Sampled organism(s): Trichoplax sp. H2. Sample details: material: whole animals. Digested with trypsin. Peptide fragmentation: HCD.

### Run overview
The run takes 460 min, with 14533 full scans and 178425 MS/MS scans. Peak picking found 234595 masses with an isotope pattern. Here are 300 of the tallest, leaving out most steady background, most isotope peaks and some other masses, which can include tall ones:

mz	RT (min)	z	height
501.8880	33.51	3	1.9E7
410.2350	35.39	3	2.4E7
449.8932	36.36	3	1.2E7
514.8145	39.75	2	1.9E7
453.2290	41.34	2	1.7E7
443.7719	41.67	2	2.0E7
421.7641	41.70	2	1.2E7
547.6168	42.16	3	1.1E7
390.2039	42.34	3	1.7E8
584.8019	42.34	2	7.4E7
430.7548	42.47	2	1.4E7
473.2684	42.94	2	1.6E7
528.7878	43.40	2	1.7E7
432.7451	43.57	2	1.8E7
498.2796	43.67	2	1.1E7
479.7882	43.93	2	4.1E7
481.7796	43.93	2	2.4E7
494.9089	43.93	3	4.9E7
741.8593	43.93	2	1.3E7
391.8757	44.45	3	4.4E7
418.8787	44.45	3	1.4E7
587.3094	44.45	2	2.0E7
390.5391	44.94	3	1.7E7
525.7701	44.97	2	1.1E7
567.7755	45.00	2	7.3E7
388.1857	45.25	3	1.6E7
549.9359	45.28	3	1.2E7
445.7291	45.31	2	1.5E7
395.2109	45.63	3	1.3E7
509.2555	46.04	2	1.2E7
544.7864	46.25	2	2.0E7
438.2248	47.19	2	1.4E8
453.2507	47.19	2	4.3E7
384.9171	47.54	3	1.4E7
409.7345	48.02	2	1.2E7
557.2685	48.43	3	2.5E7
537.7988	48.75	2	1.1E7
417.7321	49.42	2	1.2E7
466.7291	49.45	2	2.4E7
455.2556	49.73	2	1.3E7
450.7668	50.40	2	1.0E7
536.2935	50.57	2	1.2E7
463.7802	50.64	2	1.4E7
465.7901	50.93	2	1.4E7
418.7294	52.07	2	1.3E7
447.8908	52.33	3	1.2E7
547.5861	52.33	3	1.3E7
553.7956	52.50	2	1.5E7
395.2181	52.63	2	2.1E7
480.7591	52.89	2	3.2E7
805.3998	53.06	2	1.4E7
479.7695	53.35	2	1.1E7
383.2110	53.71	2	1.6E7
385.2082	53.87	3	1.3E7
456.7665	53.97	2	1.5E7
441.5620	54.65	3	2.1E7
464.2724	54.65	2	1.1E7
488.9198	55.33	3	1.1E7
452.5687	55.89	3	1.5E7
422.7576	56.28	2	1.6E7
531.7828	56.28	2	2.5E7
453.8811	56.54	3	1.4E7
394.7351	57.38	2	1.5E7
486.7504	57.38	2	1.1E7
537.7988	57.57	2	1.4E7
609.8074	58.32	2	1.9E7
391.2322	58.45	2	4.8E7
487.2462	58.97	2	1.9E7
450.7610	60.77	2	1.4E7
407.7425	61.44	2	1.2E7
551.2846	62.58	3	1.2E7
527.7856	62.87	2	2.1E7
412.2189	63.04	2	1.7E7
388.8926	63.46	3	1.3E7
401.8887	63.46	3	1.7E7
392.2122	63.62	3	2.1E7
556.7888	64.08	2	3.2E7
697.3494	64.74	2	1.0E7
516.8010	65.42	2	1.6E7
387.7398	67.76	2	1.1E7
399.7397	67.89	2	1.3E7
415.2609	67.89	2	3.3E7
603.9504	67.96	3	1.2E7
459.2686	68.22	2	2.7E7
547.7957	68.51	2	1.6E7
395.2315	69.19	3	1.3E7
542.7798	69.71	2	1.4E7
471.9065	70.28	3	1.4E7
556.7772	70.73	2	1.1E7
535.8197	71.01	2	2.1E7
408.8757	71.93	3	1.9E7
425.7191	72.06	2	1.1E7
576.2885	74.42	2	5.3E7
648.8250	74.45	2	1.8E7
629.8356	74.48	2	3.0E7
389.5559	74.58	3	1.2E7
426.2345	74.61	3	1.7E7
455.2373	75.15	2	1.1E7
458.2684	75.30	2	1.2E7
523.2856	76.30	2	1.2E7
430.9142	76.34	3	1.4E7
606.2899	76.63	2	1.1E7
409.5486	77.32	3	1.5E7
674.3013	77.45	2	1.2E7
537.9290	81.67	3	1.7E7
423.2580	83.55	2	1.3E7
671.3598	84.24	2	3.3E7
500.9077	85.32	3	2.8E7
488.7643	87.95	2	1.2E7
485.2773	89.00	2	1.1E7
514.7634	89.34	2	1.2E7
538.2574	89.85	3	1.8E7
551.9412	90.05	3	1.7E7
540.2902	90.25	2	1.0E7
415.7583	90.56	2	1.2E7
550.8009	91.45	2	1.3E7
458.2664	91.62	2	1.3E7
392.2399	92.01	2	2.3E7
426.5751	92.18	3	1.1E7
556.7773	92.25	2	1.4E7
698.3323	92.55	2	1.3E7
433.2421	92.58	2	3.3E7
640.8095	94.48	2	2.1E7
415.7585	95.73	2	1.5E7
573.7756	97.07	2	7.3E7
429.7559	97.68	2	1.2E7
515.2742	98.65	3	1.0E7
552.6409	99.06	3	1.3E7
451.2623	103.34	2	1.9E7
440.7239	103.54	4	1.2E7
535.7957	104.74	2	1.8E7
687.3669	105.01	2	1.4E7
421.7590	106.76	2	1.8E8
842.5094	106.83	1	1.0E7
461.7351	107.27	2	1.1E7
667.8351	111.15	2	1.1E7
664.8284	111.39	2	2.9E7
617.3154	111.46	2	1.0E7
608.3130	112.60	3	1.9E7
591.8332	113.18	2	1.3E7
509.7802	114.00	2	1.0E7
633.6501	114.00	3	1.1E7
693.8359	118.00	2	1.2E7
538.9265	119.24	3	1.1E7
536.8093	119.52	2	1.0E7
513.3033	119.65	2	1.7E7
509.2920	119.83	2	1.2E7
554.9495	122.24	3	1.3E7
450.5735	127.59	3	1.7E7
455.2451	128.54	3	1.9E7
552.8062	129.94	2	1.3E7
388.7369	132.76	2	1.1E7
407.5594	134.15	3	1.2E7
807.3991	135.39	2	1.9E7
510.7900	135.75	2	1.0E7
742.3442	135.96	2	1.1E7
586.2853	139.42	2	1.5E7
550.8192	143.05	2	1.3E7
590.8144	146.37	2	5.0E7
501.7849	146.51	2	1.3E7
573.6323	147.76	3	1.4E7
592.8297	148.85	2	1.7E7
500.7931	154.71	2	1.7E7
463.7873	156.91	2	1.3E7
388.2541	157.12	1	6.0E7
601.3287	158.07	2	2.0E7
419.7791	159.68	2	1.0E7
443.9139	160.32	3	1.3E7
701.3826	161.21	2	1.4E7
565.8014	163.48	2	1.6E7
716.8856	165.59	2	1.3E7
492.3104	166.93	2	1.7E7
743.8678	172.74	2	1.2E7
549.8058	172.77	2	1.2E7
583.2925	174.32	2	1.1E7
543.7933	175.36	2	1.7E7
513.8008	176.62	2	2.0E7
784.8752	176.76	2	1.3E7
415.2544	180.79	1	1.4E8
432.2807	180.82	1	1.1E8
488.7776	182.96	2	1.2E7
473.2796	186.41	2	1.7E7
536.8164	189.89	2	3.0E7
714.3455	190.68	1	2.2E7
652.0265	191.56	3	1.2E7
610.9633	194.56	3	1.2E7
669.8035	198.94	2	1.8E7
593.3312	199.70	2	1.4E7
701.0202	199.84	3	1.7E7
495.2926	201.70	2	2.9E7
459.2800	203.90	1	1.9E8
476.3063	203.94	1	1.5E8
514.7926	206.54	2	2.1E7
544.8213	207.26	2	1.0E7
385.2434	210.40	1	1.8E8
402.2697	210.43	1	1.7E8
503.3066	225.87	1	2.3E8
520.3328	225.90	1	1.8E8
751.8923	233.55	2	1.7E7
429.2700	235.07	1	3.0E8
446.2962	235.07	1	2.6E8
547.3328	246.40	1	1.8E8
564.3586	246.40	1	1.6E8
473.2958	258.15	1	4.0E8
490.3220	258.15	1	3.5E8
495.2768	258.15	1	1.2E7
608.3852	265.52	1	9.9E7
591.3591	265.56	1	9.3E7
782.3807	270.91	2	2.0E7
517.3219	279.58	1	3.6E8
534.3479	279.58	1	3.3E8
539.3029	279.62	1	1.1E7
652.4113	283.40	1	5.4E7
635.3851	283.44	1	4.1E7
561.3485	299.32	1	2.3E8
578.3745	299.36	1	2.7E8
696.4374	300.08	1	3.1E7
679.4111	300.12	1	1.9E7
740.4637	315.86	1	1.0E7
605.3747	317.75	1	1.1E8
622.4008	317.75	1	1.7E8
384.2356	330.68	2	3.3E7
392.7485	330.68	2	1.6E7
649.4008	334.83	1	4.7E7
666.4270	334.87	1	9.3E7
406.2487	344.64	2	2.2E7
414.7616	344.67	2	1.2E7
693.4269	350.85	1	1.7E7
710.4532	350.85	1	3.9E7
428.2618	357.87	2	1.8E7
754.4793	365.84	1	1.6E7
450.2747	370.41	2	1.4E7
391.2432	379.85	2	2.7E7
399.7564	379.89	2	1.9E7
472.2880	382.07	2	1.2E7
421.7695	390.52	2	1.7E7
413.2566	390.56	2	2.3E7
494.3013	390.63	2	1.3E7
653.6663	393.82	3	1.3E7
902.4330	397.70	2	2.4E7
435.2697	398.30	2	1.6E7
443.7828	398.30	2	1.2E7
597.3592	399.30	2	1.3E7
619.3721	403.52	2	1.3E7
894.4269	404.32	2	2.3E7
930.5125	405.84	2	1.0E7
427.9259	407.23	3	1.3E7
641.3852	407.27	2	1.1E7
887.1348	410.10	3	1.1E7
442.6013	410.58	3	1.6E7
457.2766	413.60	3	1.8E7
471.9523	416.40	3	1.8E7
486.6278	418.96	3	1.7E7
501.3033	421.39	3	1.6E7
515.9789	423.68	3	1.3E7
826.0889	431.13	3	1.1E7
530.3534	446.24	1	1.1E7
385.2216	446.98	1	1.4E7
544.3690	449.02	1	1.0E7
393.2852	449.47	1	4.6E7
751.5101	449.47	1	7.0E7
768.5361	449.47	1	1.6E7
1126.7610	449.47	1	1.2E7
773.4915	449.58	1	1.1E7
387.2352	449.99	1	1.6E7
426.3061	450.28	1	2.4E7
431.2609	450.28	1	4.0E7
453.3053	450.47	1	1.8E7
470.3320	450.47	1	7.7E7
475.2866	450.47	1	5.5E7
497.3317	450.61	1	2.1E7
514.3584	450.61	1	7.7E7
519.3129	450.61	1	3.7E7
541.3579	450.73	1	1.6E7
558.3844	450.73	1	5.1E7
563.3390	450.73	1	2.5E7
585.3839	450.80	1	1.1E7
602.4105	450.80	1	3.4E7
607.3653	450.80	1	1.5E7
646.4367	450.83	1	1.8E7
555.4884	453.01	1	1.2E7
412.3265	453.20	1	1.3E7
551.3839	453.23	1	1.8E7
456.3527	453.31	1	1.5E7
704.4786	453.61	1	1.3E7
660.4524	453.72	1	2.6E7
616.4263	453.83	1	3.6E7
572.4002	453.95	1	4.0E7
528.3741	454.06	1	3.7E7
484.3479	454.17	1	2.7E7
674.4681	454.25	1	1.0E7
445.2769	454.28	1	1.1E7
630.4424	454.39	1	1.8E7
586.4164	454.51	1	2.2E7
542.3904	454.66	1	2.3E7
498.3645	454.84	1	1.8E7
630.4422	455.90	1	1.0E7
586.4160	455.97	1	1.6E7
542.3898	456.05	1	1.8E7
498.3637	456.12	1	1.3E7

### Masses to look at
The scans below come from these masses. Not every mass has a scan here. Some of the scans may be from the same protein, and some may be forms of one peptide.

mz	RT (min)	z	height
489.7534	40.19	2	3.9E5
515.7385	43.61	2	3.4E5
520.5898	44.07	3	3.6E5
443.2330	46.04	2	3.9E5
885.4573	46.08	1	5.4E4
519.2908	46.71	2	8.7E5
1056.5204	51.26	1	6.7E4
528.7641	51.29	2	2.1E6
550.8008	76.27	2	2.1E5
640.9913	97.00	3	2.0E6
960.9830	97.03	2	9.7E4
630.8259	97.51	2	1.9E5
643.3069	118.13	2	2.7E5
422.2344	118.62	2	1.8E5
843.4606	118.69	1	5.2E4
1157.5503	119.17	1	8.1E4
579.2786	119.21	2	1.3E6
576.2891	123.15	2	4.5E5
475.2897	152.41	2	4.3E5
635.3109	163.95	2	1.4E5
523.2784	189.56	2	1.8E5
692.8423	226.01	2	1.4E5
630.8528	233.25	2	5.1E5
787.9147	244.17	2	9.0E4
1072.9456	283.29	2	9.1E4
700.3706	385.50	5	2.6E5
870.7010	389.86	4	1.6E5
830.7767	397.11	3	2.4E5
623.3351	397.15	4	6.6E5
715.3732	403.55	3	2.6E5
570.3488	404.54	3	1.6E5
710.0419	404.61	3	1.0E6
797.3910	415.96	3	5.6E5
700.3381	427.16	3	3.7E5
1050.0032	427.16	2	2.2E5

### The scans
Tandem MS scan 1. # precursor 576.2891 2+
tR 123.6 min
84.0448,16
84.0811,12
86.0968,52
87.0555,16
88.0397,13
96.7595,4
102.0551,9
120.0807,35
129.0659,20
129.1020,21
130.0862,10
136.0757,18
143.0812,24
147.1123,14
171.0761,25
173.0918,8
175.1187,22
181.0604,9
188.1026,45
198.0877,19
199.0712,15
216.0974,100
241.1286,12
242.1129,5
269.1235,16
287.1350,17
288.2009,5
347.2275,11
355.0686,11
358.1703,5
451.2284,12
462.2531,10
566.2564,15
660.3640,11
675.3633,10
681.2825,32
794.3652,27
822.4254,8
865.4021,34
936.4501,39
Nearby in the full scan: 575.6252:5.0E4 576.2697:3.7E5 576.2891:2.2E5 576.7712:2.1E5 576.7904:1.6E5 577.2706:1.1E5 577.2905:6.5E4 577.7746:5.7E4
Peak identities: {"immonium K-NH3": 84.0811, "immonium L/I": 86.0968, "immonium N": 87.0555, "immonium D": 88.0397, "immonium F": 120.0807, "y1-H2O": 129.1020, "y1-NH3": 130.0862, "y1": 147.1123, "a2": 188.1026, "b2-H2O": 198.0877, "b2-NH3": 199.0712, "b2": 216.0974, "y3": 347.2275, "y4": 462.2531, "y6": 675.3633, "y7": 822.4254}
Best candidate: TNNFNVDSLK
Certainty: 0.99
Runners-up: none in contention
Source protein: Glycogen [starch] synthase (TRIADDRAFT_20144, B3RJN2, Trichoplax adhaerens)

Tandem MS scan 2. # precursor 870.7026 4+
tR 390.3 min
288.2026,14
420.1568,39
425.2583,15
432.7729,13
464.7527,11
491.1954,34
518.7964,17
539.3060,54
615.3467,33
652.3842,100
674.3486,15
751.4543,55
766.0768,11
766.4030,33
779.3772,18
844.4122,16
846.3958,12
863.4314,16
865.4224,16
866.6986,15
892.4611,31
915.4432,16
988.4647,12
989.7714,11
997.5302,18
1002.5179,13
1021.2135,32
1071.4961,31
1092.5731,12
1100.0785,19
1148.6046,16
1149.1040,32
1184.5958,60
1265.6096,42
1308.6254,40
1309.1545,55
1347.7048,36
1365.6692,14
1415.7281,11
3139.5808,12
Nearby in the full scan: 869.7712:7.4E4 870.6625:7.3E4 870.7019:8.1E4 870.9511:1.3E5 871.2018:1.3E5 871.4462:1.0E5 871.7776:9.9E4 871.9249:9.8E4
Peak identities: {"y2": 288.2026, "b3": 420.1568, "y3": 425.2583, "y7²⁺": 432.7729, "b4": 491.1954, "y9²⁺": 518.7964, "y4": 539.3060, "y5": 652.3842, "y6": 751.4543, "y21³⁺": 766.0768, "b7": 846.3958, "b9": 1071.4961, "y20²⁺": 1100.0785, "y21²⁺": 1148.6046, "y21²⁺ 13C": 1149.1040, "b10": 1184.5958, "b24²⁺": 1308.6254}
Best candidate: C[Pyro-carbamidomethyl]IYAAQRPQLPPVVTHNVVDSDGDLVLNHIR
Certainty: 0.40
Runners-up: none in contention
Source protein: Glycogen [starch] synthase (TRIADDRAFT_20144, B3RJN2, Trichoplax adhaerens), if the peptide is right

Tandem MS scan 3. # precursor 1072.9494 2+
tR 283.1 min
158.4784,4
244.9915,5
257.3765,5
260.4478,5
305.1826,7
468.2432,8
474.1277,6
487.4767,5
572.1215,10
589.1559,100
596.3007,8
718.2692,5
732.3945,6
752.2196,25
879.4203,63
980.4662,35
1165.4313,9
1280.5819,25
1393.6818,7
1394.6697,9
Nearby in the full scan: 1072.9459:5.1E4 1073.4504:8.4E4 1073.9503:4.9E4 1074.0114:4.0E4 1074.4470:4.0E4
Peak identities: {"y3": 305.1826, "y4": 468.2432, "b4": 474.1277, "b5-NH3": 572.1215, "b5": 589.1559, "y5": 596.3007, "b6": 752.2196, "y8": 879.4203, "y9": 980.4662, "b9": 1165.4313, "y11": 1280.5819, "y12": 1393.6818}
Best candidate: C[Carbamidomethyl]SEN[Ammonia-loss]DYINWTPADQYGTK
Certainty: 0.70
Runners-up: none in contention
Source protein: VPS10 domain-containing protein (TRIADDRAFT_58583, B3S339, Trichoplax adhaerens), if the peptide is right

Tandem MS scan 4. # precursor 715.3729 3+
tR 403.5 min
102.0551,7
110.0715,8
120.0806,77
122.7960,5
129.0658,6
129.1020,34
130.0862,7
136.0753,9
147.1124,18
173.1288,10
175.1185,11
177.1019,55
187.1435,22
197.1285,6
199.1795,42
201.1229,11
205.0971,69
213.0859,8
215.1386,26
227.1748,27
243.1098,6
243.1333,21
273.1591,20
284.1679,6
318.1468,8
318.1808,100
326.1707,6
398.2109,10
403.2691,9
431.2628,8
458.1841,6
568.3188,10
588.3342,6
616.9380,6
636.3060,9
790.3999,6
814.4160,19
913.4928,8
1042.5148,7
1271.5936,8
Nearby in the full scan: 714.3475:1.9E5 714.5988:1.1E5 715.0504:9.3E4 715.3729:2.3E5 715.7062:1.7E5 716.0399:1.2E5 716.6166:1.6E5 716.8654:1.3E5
Peak identities: {"immonium E": 102.0551, "immonium H": 110.0715, "immonium F": 120.0806, "y1-H2O": 129.1020, "y1-NH3": 130.0862, "y1": 147.1124, "int(TV-CO)": 173.1288, "a2": 177.1019, "int(LI-CO)": 199.1795, "int(TV)": 201.1229, "b2": 205.0971, "int(LE-CO)": 215.1386, "int(LI)": 227.1748, "int(LE)": 243.1333, "y2": 284.1679, "int(VM[Oxidation]A)": 318.1468, "b3": 318.1808, "y3": 398.2109, "a4": 403.2691, "b4": 431.2628, "int(VDNE)": 458.1841, "y5": 568.3188, "y11²⁺": 636.3060, "y7": 814.4160, "y8": 913.4928, "y9": 1042.5148, "y11": 1271.5936}
Best candidate: GFLILETVDNEVVM[Oxidation]AVNHK
Certainty: 0.99
Runners-up: none in contention
Source protein: VPS10 domain-containing protein (TRIADDRAFT_58583, B3S339, Trichoplax adhaerens)

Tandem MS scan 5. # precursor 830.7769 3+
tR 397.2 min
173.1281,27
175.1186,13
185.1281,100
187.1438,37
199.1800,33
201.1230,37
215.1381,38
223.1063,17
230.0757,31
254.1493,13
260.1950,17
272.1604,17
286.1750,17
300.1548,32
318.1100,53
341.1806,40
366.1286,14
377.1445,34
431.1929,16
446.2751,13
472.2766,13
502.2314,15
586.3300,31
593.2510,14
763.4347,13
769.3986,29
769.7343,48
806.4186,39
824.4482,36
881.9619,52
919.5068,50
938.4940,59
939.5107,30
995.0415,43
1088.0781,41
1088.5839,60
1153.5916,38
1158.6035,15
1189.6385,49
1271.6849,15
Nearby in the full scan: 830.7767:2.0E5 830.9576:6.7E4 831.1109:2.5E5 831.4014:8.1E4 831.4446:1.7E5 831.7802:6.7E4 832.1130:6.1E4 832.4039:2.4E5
Peak identities: {"b2": 185.1281, "y2": 260.1950, "int(GEI)": 300.1548, "int(MGE)": 318.1100, "int(LMGE)": 431.1929, "b5": 502.2314, "y6": 763.4347, "y20³⁺": 769.3986, "y20³⁺ 13C": 769.7343, "y14²⁺": 824.4482, "y15²⁺": 881.9619, "y16²⁺": 938.4940, "y17²⁺": 995.0415, "y19²⁺": 1088.0781, "y19²⁺ 13C": 1088.5839, "y20²⁺": 1153.5916}
Best candidate: ALMGEIIDGKDLLDKDDFLQLK
Certainty: 0.90
Runners-up: none in contention
Source protein: Glycogen [starch] synthase (TRIADDRAFT_20144, B3RJN2, Trichoplax adhaerens)

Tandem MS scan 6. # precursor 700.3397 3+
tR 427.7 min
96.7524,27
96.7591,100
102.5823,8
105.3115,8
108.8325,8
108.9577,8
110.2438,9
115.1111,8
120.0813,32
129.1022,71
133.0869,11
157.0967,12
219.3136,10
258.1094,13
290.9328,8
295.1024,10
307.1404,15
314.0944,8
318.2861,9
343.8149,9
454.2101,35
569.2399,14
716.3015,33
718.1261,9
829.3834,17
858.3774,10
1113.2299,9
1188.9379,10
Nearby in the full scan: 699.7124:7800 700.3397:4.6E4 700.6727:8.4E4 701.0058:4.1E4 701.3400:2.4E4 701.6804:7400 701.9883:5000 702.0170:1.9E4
Peak identities: {"immonium F": 120.0813, "a2": 129.1022, "b2": 157.0967, "y2": 307.1404, "y3": 454.2101, "y4": 569.2399, "y5": 716.3015, "y6": 829.3834, "b8": 858.3774}
Best candidate: GVDESIQELADILFDFC[Carbamidomethyl]K
Certainty: 0.90
Runners-up: none in contention
Source protein: Glycogen [starch] synthase (TRIADDRAFT_20144, B3RJN2, Trichoplax adhaerens)

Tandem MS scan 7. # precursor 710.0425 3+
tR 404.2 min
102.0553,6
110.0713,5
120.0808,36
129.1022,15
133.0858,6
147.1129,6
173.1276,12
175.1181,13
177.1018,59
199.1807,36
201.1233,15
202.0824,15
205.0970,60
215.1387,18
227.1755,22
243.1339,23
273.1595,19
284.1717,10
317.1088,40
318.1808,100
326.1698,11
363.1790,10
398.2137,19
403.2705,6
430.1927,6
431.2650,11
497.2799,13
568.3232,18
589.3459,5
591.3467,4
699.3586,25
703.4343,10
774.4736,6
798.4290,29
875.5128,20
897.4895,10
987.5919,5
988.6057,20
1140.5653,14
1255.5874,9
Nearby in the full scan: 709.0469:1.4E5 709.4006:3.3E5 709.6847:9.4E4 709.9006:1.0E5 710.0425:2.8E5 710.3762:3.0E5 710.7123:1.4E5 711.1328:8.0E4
Compared with scan 4, this peptide measures about 15.99 Da lighter. Recurring here: that scan's b2, b3, b4, y1, y2, y3 and y5. Shifted by that mass: that scan's y7 to 798.4290, y8 to 897.4895.
Peak identities: {"immonium E": 102.0553, "immonium H": 110.0713, "immonium F": 120.0808, "y1-H2O": 129.1022, "y1": 147.1129, "int(TV-CO)": 173.1276, "a2": 177.1018, "int(LI-CO)": 199.1807, "int(TV)": 201.1233, "b2": 205.0970, "int(LE-CO)": 215.1387, "int(LI)": 227.1755, "int(LE)": 243.1339, "y2": 284.1717, "b3": 318.1808, "y3": 398.2137, "a4": 403.2705, "b4": 431.2650, "y4": 497.2799, "y5": 568.3232, "y6": 699.3586, "y7": 798.4290, "y8": 897.4895}
Best candidate: GFLILETVDNEVVMAVNHK
Certainty: 0.99
Runners-up: none in contention
Source protein: VPS10 domain-containing protein (TRIADDRAFT_58583, B3S339, Trichoplax adhaerens)
Further peaks fit a co-eluting peptide: SNDILTAIILGMR, charge 2, m/z 708.90; its peaks: y1 175.1181, b2 202.0824, b3 317.1088, y3 363.1790, b4 430.1927, y5 589.3459

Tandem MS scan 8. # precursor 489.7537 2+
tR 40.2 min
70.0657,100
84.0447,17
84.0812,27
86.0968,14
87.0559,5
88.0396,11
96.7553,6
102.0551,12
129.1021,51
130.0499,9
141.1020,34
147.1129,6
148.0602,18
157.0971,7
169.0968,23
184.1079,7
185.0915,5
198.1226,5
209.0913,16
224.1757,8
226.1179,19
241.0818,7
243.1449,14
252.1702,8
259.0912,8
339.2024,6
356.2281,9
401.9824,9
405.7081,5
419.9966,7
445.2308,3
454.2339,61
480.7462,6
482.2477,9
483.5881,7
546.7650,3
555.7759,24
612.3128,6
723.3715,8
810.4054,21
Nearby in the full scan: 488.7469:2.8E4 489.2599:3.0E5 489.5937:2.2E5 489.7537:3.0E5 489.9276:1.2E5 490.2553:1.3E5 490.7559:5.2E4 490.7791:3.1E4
Peak identities: {"immonium P": 70.0657, "immonium K-NH3": 84.0812, "immonium D": 88.0396, "y1-H2O": 129.1021, "a2": 141.1020, "y1": 147.1129, "int(PS-CO)": 157.0971, "b2": 169.0968, "int(PS)": 185.0915, "y7²⁺": 405.7081, "y8-H2O²⁺": 445.2308, "y8²⁺": 454.2339, "prec-H2O²⁺": 480.7462, "y6": 723.3715, "y7": 810.4054}
Best candidate: APSTDRFGK
Certainty: 0.99
Runners-up: none in contention
Source protein: VPS10 domain-containing protein (TRIADDRAFT_58583, B3S339, Trichoplax adhaerens)

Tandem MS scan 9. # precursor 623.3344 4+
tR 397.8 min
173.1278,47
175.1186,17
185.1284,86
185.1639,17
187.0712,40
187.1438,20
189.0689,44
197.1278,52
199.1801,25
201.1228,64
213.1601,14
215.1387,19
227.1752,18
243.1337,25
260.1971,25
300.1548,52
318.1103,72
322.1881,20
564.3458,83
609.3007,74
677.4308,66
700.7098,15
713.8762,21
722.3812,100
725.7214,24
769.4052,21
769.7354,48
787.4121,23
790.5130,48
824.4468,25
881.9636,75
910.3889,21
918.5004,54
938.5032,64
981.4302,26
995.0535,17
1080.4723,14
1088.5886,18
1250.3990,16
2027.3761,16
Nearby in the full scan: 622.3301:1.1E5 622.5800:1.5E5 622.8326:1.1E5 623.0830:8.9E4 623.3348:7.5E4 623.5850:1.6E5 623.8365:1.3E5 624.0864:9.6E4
The same neutral mass as scan 5, at another charge. The peaks in common include scan 5's b2, y2, y14²⁺, y15²⁺, y16²⁺, y17²⁺ and y20³⁺.
Peak identities: {"b2": 185.1284, "y2": 260.1971, "int(GEI)": 300.1548, "int(MGE)": 318.1103, "y19³⁺": 725.7214, "y20³⁺": 769.4052, "y20³⁺ 13C": 769.7354, "y14²⁺": 824.4468, "y15²⁺": 881.9636, "y16²⁺": 938.5032, "y17²⁺": 995.0535}
Best candidate: ALMGEIIDGKDLLDKDDFLQLK
Certainty: 0.90
Runners-up: none in contention
Source protein: Glycogen [starch] synthase (TRIADDRAFT_20144, B3RJN2, Trichoplax adhaerens)

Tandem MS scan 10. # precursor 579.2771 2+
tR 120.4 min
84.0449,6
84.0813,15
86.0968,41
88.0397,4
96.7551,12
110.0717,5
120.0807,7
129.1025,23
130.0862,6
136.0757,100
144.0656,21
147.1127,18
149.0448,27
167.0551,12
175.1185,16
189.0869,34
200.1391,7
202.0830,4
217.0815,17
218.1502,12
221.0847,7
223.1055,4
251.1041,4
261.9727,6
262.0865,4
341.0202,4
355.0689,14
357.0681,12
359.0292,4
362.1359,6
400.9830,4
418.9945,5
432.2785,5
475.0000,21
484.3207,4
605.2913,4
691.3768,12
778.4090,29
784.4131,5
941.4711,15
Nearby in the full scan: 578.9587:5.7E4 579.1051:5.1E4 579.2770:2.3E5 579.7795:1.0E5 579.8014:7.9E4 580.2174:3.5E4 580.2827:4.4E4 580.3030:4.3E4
Peak identities: {"immonium K-NH3": 84.0813, "immonium L/I": 86.0968, "a1": 88.0397, "y1-H2O": 129.1025, "y1-NH3": 130.0862, "immonium Y": 136.0757, "y1": 147.1127, "a2": 189.0869, "y2-H2O": 200.1391, "b2": 217.0815, "y2": 218.1502, "b3-H2O": 362.1359, "y4": 432.2785, "y6": 691.3768, "y7": 778.4090, "y8": 941.4711}
Best candidate: DTYSC[Carbamidomethyl]VTLAK
Certainty: 0.99
Runners-up: none in contention
Source protein: VPS10 domain-containing protein (TRIADDRAFT_58583, B3S339, Trichoplax adhaerens)

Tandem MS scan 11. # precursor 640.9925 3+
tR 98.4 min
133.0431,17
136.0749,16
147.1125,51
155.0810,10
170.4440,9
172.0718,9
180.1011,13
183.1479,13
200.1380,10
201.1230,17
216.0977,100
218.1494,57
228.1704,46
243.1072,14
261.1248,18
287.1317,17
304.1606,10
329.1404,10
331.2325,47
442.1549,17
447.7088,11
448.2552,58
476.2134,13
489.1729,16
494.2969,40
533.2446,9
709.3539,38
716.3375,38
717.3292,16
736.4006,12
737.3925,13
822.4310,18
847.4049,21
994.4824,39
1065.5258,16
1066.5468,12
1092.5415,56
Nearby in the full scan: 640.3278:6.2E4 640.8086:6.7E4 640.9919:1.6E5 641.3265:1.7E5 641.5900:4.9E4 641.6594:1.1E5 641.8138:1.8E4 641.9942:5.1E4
Peak identities: {"immonium C(cam)": 133.0431, "immonium Y": 136.0749, "y1": 147.1125, "int(PG)": 155.0810, "int(GN)": 172.0718, "y2-H2O": 200.1380, "y2-NH3": 201.1230, "y2": 218.1494, "b2": 228.1704, "int(NQ)": 243.1072, "y3": 331.2325, "int(PGSSC[Carbamidomethyl])": 489.1729, "y4": 494.2969, "b7": 716.3375, "y6": 736.4006, "y16²⁺": 847.4049, "y10": 1092.5415}
Best candidate: KVPGSSC[Carbamidomethyl]IGGNQNQYLAK
Certainty: 0.90
Runners-up: none in contention
Source protein: VPS10 domain-containing protein (TRIADDRAFT_58583, B3S339, Trichoplax adhaerens)

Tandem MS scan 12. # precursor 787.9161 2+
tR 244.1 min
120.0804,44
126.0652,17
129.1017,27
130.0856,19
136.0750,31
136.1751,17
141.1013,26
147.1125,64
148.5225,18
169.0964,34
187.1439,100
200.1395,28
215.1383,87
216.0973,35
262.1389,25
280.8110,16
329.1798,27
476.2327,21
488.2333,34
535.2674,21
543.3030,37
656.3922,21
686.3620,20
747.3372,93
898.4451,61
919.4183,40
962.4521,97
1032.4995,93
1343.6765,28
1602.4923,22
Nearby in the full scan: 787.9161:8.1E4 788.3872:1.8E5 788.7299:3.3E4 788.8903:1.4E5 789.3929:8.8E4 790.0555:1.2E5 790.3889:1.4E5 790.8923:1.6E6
Peak identities: {"int(AP-CO)": 141.1013, "int(AP)": 169.0964, "a2": 187.1439, "b2": 215.1383, "int(TN)": 216.0973, "int(ITN)": 329.1798, "b5": 543.3030, "b6": 656.3922, "y6": 747.3372, "y8": 919.4183, "y9": 1032.4995}
Best candidate: TITNILTAPDSSWR
Certainty: 0.90
Runners-up: none in contention
Source protein: VPS10 domain-containing protein (TRIADDRAFT_58583, B3S339, Trichoplax adhaerens)

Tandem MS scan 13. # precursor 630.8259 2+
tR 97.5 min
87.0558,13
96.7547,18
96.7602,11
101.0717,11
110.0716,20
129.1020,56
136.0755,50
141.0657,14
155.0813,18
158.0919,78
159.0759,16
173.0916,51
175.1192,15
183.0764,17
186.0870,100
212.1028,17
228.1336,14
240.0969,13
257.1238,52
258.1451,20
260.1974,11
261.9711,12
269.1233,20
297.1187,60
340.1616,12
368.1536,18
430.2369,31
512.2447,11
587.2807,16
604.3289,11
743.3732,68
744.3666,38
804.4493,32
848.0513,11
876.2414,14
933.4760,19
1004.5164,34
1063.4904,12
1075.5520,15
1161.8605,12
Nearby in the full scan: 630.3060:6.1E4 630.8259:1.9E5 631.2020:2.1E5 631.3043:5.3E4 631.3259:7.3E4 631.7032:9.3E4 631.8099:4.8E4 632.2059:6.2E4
Peak identities: {"a1": 87.0558, "immonium Q": 101.0717, "y1-H2O": 129.1020, "a2": 158.0919, "b2": 186.0870, "b3-NH3": 240.0969, "b3": 257.1238, "y2": 260.1974, "y5": 604.3289, "b8": 744.3666, "y7": 804.4493, "y8": 933.4760, "y9": 1004.5164, "y10": 1075.5520}
Best candidate: NAAAETVSQELK
Certainty: 0.99
Runners-up: none in contention
Source protein: Probable ATP-dependent RNA helicase DDX52 (TRIADDRAFT_33010, B3SC12, Trichoplax adhaerens)

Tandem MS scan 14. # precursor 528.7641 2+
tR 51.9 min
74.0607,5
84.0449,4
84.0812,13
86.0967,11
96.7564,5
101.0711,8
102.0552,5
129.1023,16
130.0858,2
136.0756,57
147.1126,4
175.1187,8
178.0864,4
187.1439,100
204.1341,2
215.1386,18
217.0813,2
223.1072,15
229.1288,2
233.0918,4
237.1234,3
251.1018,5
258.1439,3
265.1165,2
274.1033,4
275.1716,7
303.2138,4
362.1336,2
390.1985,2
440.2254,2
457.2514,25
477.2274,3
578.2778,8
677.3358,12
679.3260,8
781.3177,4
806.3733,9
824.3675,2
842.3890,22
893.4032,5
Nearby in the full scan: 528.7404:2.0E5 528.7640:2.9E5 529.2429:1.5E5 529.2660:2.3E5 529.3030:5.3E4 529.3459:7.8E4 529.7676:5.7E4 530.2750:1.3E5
Peak identities: {"a1": 74.0607, "immonium K-NH3": 84.0812, "immonium L/I": 86.0967, "y1-H2O": 129.1023, "y1-NH3": 130.0858, "immonium Y": 136.0756, "y1": 147.1126, "a2": 187.1439, "y2": 204.1341, "b2": 215.1386, "int(YT-CO)": 237.1234, "y3-NH3": 258.1439, "int(YT)": 265.1165, "int(SDA)": 274.1033, "y3": 275.1716, "y4": 390.1985, "y5": 477.2274, "y6": 578.2778, "y7": 679.3260, "y8": 842.3890}
Best candidate: TIYTTSDAGK
Certainty: 0.99
Runners-up: none in contention
Source protein: VPS10 domain-containing protein (TRIADDRAFT_58583, B3S339, Trichoplax adhaerens)

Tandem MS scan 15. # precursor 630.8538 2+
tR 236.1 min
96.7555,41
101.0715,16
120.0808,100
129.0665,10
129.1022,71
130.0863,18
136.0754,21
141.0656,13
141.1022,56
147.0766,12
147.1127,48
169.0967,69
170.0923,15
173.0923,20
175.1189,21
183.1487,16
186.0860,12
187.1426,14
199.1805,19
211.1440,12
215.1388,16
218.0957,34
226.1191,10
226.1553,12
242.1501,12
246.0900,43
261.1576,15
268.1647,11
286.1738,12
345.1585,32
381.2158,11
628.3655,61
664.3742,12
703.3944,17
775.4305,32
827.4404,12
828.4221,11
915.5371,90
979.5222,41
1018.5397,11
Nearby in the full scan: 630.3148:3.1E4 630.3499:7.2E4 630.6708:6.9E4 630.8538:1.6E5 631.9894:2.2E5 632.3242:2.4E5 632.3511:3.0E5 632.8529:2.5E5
Peak identities: {"immonium F": 120.0808, "y1-H2O": 129.1022, "y1-NH3": 130.0863, "a2": 141.1022, "y1": 147.1127, "b2": 169.0967, "int(PIG)": 268.1647, "y6": 628.3655, "y7": 775.4305, "b8": 827.4404, "y9": 979.5222}
Best candidate: APIGFFPPSVTK
Certainty: 0.99
Runners-up: none in contention
Source protein: VPS10 domain-containing protein (TRIADDRAFT_58583, B3S339, Trichoplax adhaerens)

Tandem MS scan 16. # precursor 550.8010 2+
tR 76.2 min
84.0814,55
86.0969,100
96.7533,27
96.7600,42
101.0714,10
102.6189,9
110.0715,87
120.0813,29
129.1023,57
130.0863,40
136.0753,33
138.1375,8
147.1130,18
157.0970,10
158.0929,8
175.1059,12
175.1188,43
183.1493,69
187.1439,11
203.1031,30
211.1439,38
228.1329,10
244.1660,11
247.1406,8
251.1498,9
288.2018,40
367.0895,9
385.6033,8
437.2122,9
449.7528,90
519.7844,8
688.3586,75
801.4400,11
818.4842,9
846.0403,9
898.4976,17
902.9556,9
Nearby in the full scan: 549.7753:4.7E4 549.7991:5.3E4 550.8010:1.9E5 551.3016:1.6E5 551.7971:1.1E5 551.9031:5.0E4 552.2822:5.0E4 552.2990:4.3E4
Peak identities: {"immonium K-NH3": 84.0814, "immonium L/I": 86.0969, "y1-H2O": 129.1023, "y1-NH3": 130.0863, "y1": 147.1130, "a2": 175.1059, "b2": 203.1031, "int(LGG)": 228.1329, "y2": 244.1660, "y10²⁺": 449.7528, "y8": 688.3586, "y9": 801.4400, "y10": 898.4976}
Best candidate: TTPLGGGSVSPK
Certainty: 0.90
Runners-up: none in contention
Source protein: Sialin (TRIADDRAFT_36003, B3RY79, Trichoplax adhaerens)

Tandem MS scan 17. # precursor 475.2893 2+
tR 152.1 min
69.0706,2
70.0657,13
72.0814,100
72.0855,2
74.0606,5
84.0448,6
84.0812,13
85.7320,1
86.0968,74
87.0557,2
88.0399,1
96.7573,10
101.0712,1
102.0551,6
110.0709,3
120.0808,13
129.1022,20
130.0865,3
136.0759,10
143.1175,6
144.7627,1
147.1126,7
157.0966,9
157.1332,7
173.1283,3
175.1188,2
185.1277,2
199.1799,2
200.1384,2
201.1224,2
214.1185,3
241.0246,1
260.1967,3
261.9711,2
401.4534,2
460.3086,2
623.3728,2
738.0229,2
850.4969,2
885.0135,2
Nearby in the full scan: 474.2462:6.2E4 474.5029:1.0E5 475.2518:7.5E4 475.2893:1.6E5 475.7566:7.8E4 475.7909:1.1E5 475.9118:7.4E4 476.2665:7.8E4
Peak identities: {"immonium V": 72.0814, "immonium T": 74.0606, "immonium K-NH3": 84.0812, "immonium L/I": 86.0968, "a2": 129.1022, "y1-NH3": 130.0865, "immonium Y": 136.0759, "y1": 147.1126, "b2": 157.0966, "int(TV-CO)": 173.1283, "int(TV)": 201.1224, "b3": 214.1185, "y2": 260.1967, "y4": 460.3086, "y5": 623.3728, "y8": 850.4969}
Best candidate: VGGIYTVIK
Certainty: 0.99
Runners-up: none in contention
Source protein: Glycogen [starch] synthase (TRIADDRAFT_20144, B3RJN2, Trichoplax adhaerens)

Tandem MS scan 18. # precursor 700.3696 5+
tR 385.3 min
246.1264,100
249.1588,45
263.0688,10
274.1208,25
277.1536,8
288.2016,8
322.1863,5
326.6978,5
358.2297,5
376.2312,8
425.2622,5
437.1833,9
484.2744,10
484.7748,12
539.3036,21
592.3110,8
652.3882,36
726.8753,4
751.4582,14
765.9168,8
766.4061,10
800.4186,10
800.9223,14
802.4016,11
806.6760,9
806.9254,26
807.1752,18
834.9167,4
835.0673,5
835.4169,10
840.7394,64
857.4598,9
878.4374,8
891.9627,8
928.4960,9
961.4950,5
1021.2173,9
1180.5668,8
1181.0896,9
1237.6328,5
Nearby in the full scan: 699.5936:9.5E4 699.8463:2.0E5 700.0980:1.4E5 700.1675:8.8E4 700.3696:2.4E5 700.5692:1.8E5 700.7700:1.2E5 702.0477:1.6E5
Peak identities: {"a2": 246.1264, "int(IY-CO)": 249.1588, "b2": 274.1208, "int(IY)": 277.1536, "y2": 288.2016, "y5²⁺": 326.6978, "y6²⁺": 376.2312, "y3": 425.2622, "b3": 437.1833, "y4": 539.3036, "b10-H2O²⁺": 592.3110, "y5": 652.3882, "y13²⁺": 726.8753, "y6": 751.4582, "b24³⁺": 878.4374}
Best candidate: C[Carbamidomethyl]IYAAQRPQLPPVVTHNVVDSDGDLVLNHIR with an M+1 precursor
Certainty: 0.85
Runners-up: none in contention
Source protein: Glycogen [starch] synthase (TRIADDRAFT_20144, B3RJN2, Trichoplax adhaerens)

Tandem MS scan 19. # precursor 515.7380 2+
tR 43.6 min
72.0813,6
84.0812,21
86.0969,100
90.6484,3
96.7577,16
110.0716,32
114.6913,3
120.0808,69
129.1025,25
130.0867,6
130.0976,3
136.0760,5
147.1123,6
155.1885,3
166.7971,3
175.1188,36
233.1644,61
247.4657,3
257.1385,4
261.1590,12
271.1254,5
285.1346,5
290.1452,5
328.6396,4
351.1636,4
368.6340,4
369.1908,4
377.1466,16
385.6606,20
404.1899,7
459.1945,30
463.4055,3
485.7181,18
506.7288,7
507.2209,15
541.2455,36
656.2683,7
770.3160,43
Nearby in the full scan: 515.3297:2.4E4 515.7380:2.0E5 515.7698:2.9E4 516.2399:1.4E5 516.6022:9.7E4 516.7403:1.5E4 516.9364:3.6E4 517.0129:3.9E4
Peak identities: {"immonium L/I": 86.0969, "immonium H": 110.0716, "immonium F": 120.0808, "y1": 175.1188, "a2": 233.1644, "b2": 261.1590, "y4²⁺": 271.1254, "y2": 290.1452, "y5²⁺": 328.6396, "y6-NH3²⁺": 377.1466, "y6²⁺": 385.6606, "y3": 404.1899, "y7²⁺": 459.1945, "prec-H2O²⁺": 506.7288, "prec-NH3²⁺": 507.2209, "y4": 541.2455, "y5": 656.2683, "y6": 770.3160}
Best candidate: LFNDHNDR
Certainty: 0.99
Runners-up: none in contention
Source protein: Glycogen [starch] synthase (TRIADDRAFT_20144, B3RJN2, Trichoplax adhaerens)

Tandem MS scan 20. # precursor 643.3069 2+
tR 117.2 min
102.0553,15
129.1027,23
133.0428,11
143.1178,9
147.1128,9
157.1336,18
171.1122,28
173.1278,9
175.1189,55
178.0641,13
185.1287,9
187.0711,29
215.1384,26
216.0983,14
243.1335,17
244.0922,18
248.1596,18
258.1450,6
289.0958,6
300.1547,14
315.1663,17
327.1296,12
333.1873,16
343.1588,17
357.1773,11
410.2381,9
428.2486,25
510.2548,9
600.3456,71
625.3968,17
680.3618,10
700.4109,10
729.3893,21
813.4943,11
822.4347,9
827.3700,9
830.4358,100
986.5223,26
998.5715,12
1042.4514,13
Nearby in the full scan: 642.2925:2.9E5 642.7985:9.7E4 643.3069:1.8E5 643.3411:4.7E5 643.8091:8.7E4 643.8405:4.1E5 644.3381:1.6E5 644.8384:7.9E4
Peak identities: {"y1-H2O": 129.1027, "y1": 147.1128, "b2": 216.0983, "y2": 248.1596, "y4": 510.2548, "y6": 680.3618, "y8": 822.4347}
Best candidate: TNTM[Oxidation]AAGIFDTK
Certainty: 0.90
Runners-up: none in contention
Source protein: VPS10 domain-containing protein (TRIADDRAFT_58583, B3S339, Trichoplax adhaerens)

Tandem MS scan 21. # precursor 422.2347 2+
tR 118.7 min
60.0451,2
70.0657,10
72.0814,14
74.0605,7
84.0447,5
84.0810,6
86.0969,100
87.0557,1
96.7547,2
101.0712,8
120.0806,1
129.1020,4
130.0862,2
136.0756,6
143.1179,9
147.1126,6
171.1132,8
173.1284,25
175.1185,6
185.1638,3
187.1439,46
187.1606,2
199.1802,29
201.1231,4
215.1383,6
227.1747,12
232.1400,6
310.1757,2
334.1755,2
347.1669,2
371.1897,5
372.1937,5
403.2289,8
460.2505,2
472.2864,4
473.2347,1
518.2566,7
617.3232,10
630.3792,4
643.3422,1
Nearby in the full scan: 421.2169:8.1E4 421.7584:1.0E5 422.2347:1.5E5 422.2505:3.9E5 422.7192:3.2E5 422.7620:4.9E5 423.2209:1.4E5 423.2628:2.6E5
Peak identities: {"a1": 60.0451, "immonium K-NH3": 84.0810, "immonium L/I": 86.0969, "y1-H2O": 129.1020, "y1-NH3": 130.0862, "immonium Y": 136.0756, "y1": 147.1126, "a2": 173.1284, "b2": 201.1231, "y2": 310.1757, "int(GIY)": 334.1755, "y3": 473.2347, "y5": 643.3422}
Best candidate: SLGIYYK
Certainty: 0.95
Runners-up: none in contention
Source protein: Glycogen [starch] synthase (TRIADDRAFT_20144, B3RJN2, Trichoplax adhaerens)

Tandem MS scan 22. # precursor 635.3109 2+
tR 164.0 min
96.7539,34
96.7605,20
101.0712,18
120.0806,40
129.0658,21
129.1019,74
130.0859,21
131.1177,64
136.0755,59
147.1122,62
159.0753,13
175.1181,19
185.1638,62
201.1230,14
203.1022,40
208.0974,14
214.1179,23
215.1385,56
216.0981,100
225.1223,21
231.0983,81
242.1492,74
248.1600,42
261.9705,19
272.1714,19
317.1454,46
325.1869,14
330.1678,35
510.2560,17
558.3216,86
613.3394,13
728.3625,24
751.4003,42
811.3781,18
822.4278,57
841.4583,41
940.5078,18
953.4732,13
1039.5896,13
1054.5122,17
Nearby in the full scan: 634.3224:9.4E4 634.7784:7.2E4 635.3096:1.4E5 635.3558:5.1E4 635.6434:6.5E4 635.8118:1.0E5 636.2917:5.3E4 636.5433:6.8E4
Against scan 20, this peptide measures about 15.99 Da lighter. Shared peaks include that scan's b2, y1, y2, y4 and y8.
Peak identities: {"immonium F": 120.0806, "y1-H2O": 129.1019, "y1-NH3": 130.0859, "y1": 147.1122, "b2": 216.0981, "int(AGI)": 242.1492, "y2": 248.1600, "b3": 317.1454, "y4": 510.2560, "y7": 751.4003, "y8": 822.4278, "y9": 953.4732, "y10": 1054.5122}
Best candidate: TNTMAAGIFDTK
Certainty: 0.99
Runners-up: none in contention
Source protein: VPS10 domain-containing protein (TRIADDRAFT_58583, B3S339, Trichoplax adhaerens)

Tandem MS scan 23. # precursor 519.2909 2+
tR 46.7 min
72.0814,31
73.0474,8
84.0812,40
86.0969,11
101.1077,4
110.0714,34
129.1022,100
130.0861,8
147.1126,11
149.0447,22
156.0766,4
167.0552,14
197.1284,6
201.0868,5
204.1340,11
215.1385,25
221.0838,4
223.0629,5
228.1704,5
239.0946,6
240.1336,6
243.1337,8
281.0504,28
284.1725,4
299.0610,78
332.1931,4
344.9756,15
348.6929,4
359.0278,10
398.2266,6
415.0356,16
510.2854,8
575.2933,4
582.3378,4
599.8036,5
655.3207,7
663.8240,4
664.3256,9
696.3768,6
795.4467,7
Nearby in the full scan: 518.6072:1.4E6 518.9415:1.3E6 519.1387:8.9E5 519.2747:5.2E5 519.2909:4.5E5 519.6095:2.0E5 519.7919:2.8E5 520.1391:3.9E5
Peak identities: {"immonium V": 72.0814, "immonium K-NH3": 84.0812, "immonium L/I": 86.0969, "immonium K": 101.1077, "immonium H": 110.0714, "y1-H2O": 129.1022, "y1-NH3": 130.0861, "y1": 147.1126, "y2": 204.1340, "a2": 215.1385, "b2": 243.1337, "y3": 332.1931, "y6²⁺": 348.6929, "y7²⁺": 398.2266, "prec-H2O²⁺": 510.2854, "b5-H2O": 575.2933, "y5": 582.3378, "y6": 696.3768, "y7": 795.4467}
Best candidate: EIVNHIQGK
Certainty: 0.99
Runners-up: none in contention
Source protein: Glycogen [starch] synthase (TRIADDRAFT_20144, B3RJN2, Trichoplax adhaerens)

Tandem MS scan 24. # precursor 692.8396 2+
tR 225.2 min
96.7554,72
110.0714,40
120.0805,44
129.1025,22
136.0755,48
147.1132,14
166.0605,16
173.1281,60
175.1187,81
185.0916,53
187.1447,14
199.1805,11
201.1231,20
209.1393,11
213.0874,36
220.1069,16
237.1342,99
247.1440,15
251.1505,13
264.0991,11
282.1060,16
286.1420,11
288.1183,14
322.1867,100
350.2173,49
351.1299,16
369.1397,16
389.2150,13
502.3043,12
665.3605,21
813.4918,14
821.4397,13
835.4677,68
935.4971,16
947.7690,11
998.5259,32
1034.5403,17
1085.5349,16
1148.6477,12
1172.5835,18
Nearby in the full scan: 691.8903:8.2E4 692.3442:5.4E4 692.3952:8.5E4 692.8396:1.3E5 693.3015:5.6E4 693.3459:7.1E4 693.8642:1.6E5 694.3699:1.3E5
Peak identities: {"immonium Y": 136.0755, "y1": 175.1187, "a2": 185.0916, "b2": 213.0874, "b3-H2O": 282.1060, "b4-H2O": 369.1397, "y3": 389.2150, "y4": 502.3043, "y5": 665.3605, "y7": 835.4677, "y8": 998.5259, "y10": 1172.5835}
Best candidate: DPSSYGIYIVDR
Certainty: 0.99
Runners-up: none in contention
Source protein: Glycogen [starch] synthase (TRIADDRAFT_20144, B3RJN2, Trichoplax adhaerens)

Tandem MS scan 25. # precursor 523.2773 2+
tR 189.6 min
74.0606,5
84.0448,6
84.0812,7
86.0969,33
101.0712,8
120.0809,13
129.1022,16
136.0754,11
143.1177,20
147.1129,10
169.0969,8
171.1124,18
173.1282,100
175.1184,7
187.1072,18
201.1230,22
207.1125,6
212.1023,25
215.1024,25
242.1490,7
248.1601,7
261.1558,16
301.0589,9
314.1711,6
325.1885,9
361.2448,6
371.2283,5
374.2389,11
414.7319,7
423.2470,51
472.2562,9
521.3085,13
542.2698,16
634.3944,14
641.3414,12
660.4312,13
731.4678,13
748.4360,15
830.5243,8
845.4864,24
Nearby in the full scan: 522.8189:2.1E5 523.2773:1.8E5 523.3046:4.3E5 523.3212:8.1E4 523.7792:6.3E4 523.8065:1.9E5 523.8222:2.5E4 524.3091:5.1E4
Peak identities: {"immonium L/I": 86.0969, "immonium F": 120.0809, "immonium Y": 136.0754, "a2": 143.1177, "b2": 171.1124, "y1": 175.1184, "b3": 242.1490, "y4": 542.2698, "y5": 641.3414}
Best candidate: GLAYVGFYR
Certainty: 0.99
Runners-up: none in contention
Source protein: VPS10 domain-containing protein (TRIADDRAFT_58583, B3S339, Trichoplax adhaerens)
Further peaks fit a co-eluting peptide: VDVASVIITK, charge 2, m/z 522.82; its peaks: y1 147.1129, b2 215.1024, y2 248.1601, b3 314.1711, y3 361.2448, y6 660.4312, y7 731.4678

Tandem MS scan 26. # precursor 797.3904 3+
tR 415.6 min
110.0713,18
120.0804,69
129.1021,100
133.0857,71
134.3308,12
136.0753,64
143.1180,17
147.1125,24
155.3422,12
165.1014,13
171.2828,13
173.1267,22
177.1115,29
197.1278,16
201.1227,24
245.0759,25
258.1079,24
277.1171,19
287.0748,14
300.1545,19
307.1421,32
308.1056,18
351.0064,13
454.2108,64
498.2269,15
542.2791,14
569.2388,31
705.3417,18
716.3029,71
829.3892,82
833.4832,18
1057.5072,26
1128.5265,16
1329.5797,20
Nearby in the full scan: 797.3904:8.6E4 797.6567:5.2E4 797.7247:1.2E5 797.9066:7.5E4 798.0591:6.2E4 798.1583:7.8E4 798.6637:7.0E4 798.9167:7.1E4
Relative to scan 6, this peptide measures about 291.15 Da heavier. The peaks in common include scan 6's y2, y3, y4, y5 and y6.
Peak identities: {"immonium F": 120.0804, "y1-H2O": 129.1021, "immonium Y": 136.0753, "y1": 147.1125, "int(SI-CO)": 173.1267, "int(SI)": 201.1227, "int(DE)": 245.0759, "int(QE)": 258.1079, "int(LAD)": 300.1545, "y2": 307.1421, "int(FC[Carbamidomethyl])": 308.1056, "y3": 454.2108, "y4": 569.2388, "y5": 716.3029, "y6": 829.3892, "y8": 1057.5072, "y9": 1128.5265}
Best candidate: YKGVDESIQELADILFDFC[Carbamidomethyl]K
Certainty: 0.90
Runners-up: none in contention
Source protein: Glycogen [starch] synthase (TRIADDRAFT_20144, B3RJN2, Trichoplax adhaerens)

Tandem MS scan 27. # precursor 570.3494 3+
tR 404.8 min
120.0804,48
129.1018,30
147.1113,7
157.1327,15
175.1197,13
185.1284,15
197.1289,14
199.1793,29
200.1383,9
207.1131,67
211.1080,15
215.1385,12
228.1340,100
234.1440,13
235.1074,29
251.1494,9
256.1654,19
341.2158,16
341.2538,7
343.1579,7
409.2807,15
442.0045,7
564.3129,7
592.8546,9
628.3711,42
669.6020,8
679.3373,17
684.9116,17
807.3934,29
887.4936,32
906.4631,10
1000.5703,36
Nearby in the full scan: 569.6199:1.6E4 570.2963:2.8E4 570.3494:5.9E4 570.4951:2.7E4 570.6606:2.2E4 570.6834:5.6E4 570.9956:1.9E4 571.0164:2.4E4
Peak identities: {"int(IA-CO)": 157.1327, "y1": 175.1197, "int(IA)": 185.1284, "a2": 200.1383, "b2-NH3": 211.1080, "b2": 228.1340, "int(IAA)": 256.1654, "b3": 341.2158, "int(LND)": 343.1579, "y10²⁺": 592.8546, "y11²⁺": 628.3711, "y12²⁺": 684.9116, "y7": 887.4936, "y8": 1000.5703}
Best candidate: LNLIAAILNDKELLR
Certainty: 0.99
Runners-up: none in contention
Source protein: C2 DOCK-type domain-containing protein (TRIADDRAFT_56921, B3RWX8, Trichoplax adhaerens)

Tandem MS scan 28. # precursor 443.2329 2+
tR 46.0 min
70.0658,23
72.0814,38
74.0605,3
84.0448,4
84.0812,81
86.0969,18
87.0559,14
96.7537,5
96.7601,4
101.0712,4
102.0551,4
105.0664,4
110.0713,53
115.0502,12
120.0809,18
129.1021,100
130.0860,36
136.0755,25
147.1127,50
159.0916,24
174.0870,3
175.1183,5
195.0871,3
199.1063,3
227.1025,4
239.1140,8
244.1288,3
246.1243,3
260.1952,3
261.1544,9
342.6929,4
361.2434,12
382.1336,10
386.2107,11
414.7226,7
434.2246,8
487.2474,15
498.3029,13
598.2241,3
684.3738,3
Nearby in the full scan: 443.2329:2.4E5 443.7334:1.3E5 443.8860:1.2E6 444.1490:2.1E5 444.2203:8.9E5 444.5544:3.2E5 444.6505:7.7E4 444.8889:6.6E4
Peak identities: {"immonium T": 74.0605, "immonium K-NH3": 84.0812, "immonium L/I": 86.0969, "a2": 87.0559, "immonium H": 110.0713, "b2": 115.0502, "y1-H2O": 129.1021, "y1-NH3": 130.0860, "y1": 147.1127, "immonium W": 159.0916, "a3": 174.0870, "int(HT)": 239.1140, "y2": 260.1952, "y5²⁺": 342.6929, "y3": 361.2434, "y6²⁺": 386.2107, "y7²⁺": 414.7226, "prec-H2O²⁺": 434.2246, "y4": 498.3029, "y5": 684.3738}
Best candidate: GGSWHTIK
Certainty: 0.99
Runners-up: none in contention
Source protein: VPS10 domain-containing protein (TRIADDRAFT_58583, B3S339, Trichoplax adhaerens)

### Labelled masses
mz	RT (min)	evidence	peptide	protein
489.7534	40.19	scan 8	APSTDRFGK	VPS10 domain-containing protein (B3S339)
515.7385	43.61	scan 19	LFNDHNDR	Glycogen [starch] synthase (B3RJN2)
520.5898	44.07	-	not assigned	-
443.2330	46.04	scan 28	GGSWHTIK	VPS10 domain-containing protein (B3S339)
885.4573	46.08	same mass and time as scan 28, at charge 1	GGSWHTIK	VPS10 domain-containing protein (B3S339)
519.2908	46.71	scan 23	EIVNHIQGK	Glycogen [starch] synthase (B3RJN2)
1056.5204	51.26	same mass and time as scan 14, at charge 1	TIYTTSDAGK	VPS10 domain-containing protein (B3S339)
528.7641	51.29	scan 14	TIYTTSDAGK	VPS10 domain-containing protein (B3S339)
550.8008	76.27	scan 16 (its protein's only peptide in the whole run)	TTPLGGGSVSPK	Sialin (B3RY79) (rests on one peptide)
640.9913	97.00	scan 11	KVPGSSC[Carbamidomethyl]IGGNQNQYLAK	VPS10 domain-containing protein (B3S339)
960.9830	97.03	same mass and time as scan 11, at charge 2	KVPGSSC[Carbamidomethyl]IGGNQNQYLAK	VPS10 domain-containing protein (B3S339)
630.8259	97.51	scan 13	NAAAETVSQELK	Probable ATP-dependent RNA helicase DDX52 (B3SC12)
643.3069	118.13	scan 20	TNTM[Oxidation]AAGIFDTK	VPS10 domain-containing protein (B3S339)
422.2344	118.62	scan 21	SLGIYYK	Glycogen [starch] synthase (B3RJN2)
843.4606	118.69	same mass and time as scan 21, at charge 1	SLGIYYK	Glycogen [starch] synthase (B3RJN2)
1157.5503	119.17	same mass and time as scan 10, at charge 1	DTYSC[Carbamidomethyl]VTLAK	VPS10 domain-containing protein (B3S339)
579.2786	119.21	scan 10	DTYSC[Carbamidomethyl]VTLAK	VPS10 domain-containing protein (B3S339)
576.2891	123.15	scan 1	TNNFNVDSLK	Glycogen [starch] synthase (B3RJN2)
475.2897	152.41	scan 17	VGGIYTVIK	Glycogen [starch] synthase (B3RJN2)
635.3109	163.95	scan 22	TNTMAAGIFDTK	VPS10 domain-containing protein (B3S339)
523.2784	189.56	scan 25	GLAYVGFYR	VPS10 domain-containing protein (B3S339)
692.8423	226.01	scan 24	DPSSYGIYIVDR	Glycogen [starch] synthase (B3RJN2)
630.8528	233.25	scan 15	APIGFFPPSVTK	VPS10 domain-containing protein (B3S339)
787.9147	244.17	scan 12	TITNILTAPDSSWR	VPS10 domain-containing protein (B3S339)
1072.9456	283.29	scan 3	C[Carbamidomethyl]SEN[Ammonia-loss]DYINWTPADQYGTK (uncertain)	VPS10 domain-containing protein (B3S339), if the peptide is right
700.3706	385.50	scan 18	C[Carbamidomethyl]IYAAQRPQLPPVVTHNVVDSDGDLVLNHIR with an M+1 precursor	Glycogen [starch] synthase (B3RJN2)
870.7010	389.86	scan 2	C[Pyro-carbamidomethyl]IYAAQRPQLPPVVTHNVVDSDGDLVLNHIR (only a guess)	Glycogen [starch] synthase (B3RJN2), if the peptide is right
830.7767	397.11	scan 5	ALMGEIIDGKDLLDKDDFLQLK	Glycogen [starch] synthase (B3RJN2)
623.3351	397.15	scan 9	ALMGEIIDGKDLLDKDDFLQLK	Glycogen [starch] synthase (B3RJN2)
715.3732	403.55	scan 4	GFLILETVDNEVVM[Oxidation]AVNHK	VPS10 domain-containing protein (B3S339)
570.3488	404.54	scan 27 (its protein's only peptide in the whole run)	LNLIAAILNDKELLR	C2 DOCK-type domain-containing protein (B3RWX8) (rests on one peptide)
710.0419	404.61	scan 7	GFLILETVDNEVVMAVNHK	VPS10 domain-containing protein (B3S339)
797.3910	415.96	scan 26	YKGVDESIQELADILFDFC[Carbamidomethyl]K	Glycogen [starch] synthase (B3RJN2)
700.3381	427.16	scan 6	GVDESIQELADILFDFC[Carbamidomethyl]K	Glycogen [starch] synthase (B3RJN2)
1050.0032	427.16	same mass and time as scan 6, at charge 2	GVDESIQELADILFDFC[Carbamidomethyl]K	Glycogen [starch] synthase (B3RJN2)

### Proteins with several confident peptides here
- Scans 1, 5, 6, 9, 17, 18, 19, 21, 23, 24 and 26: 10 peptides of Glycogen [starch] synthase (TRIADDRAFT_20144, B3RJN2, Trichoplax adhaerens). These scans cover residues 28-36, 360-369, 379-387, 396-417, 419-449, 453-460, 532-543, 545-564 and 588-594 of its 637 residues. Scan 2 may belong here too.
- Scans 4, 7, 8, 10, 11, 12, 14, 15, 20, 22, 25 and 28: 10 peptides of VPS10 domain-containing protein (TRIADDRAFT_58583, B3S339, Trichoplax adhaerens). These scans cover residues 197-206, 291-302, 356-374, 393-406, 408-416, 433-444, 450-466 and 722-749 of its 815 residues. Scan 3 may belong here too.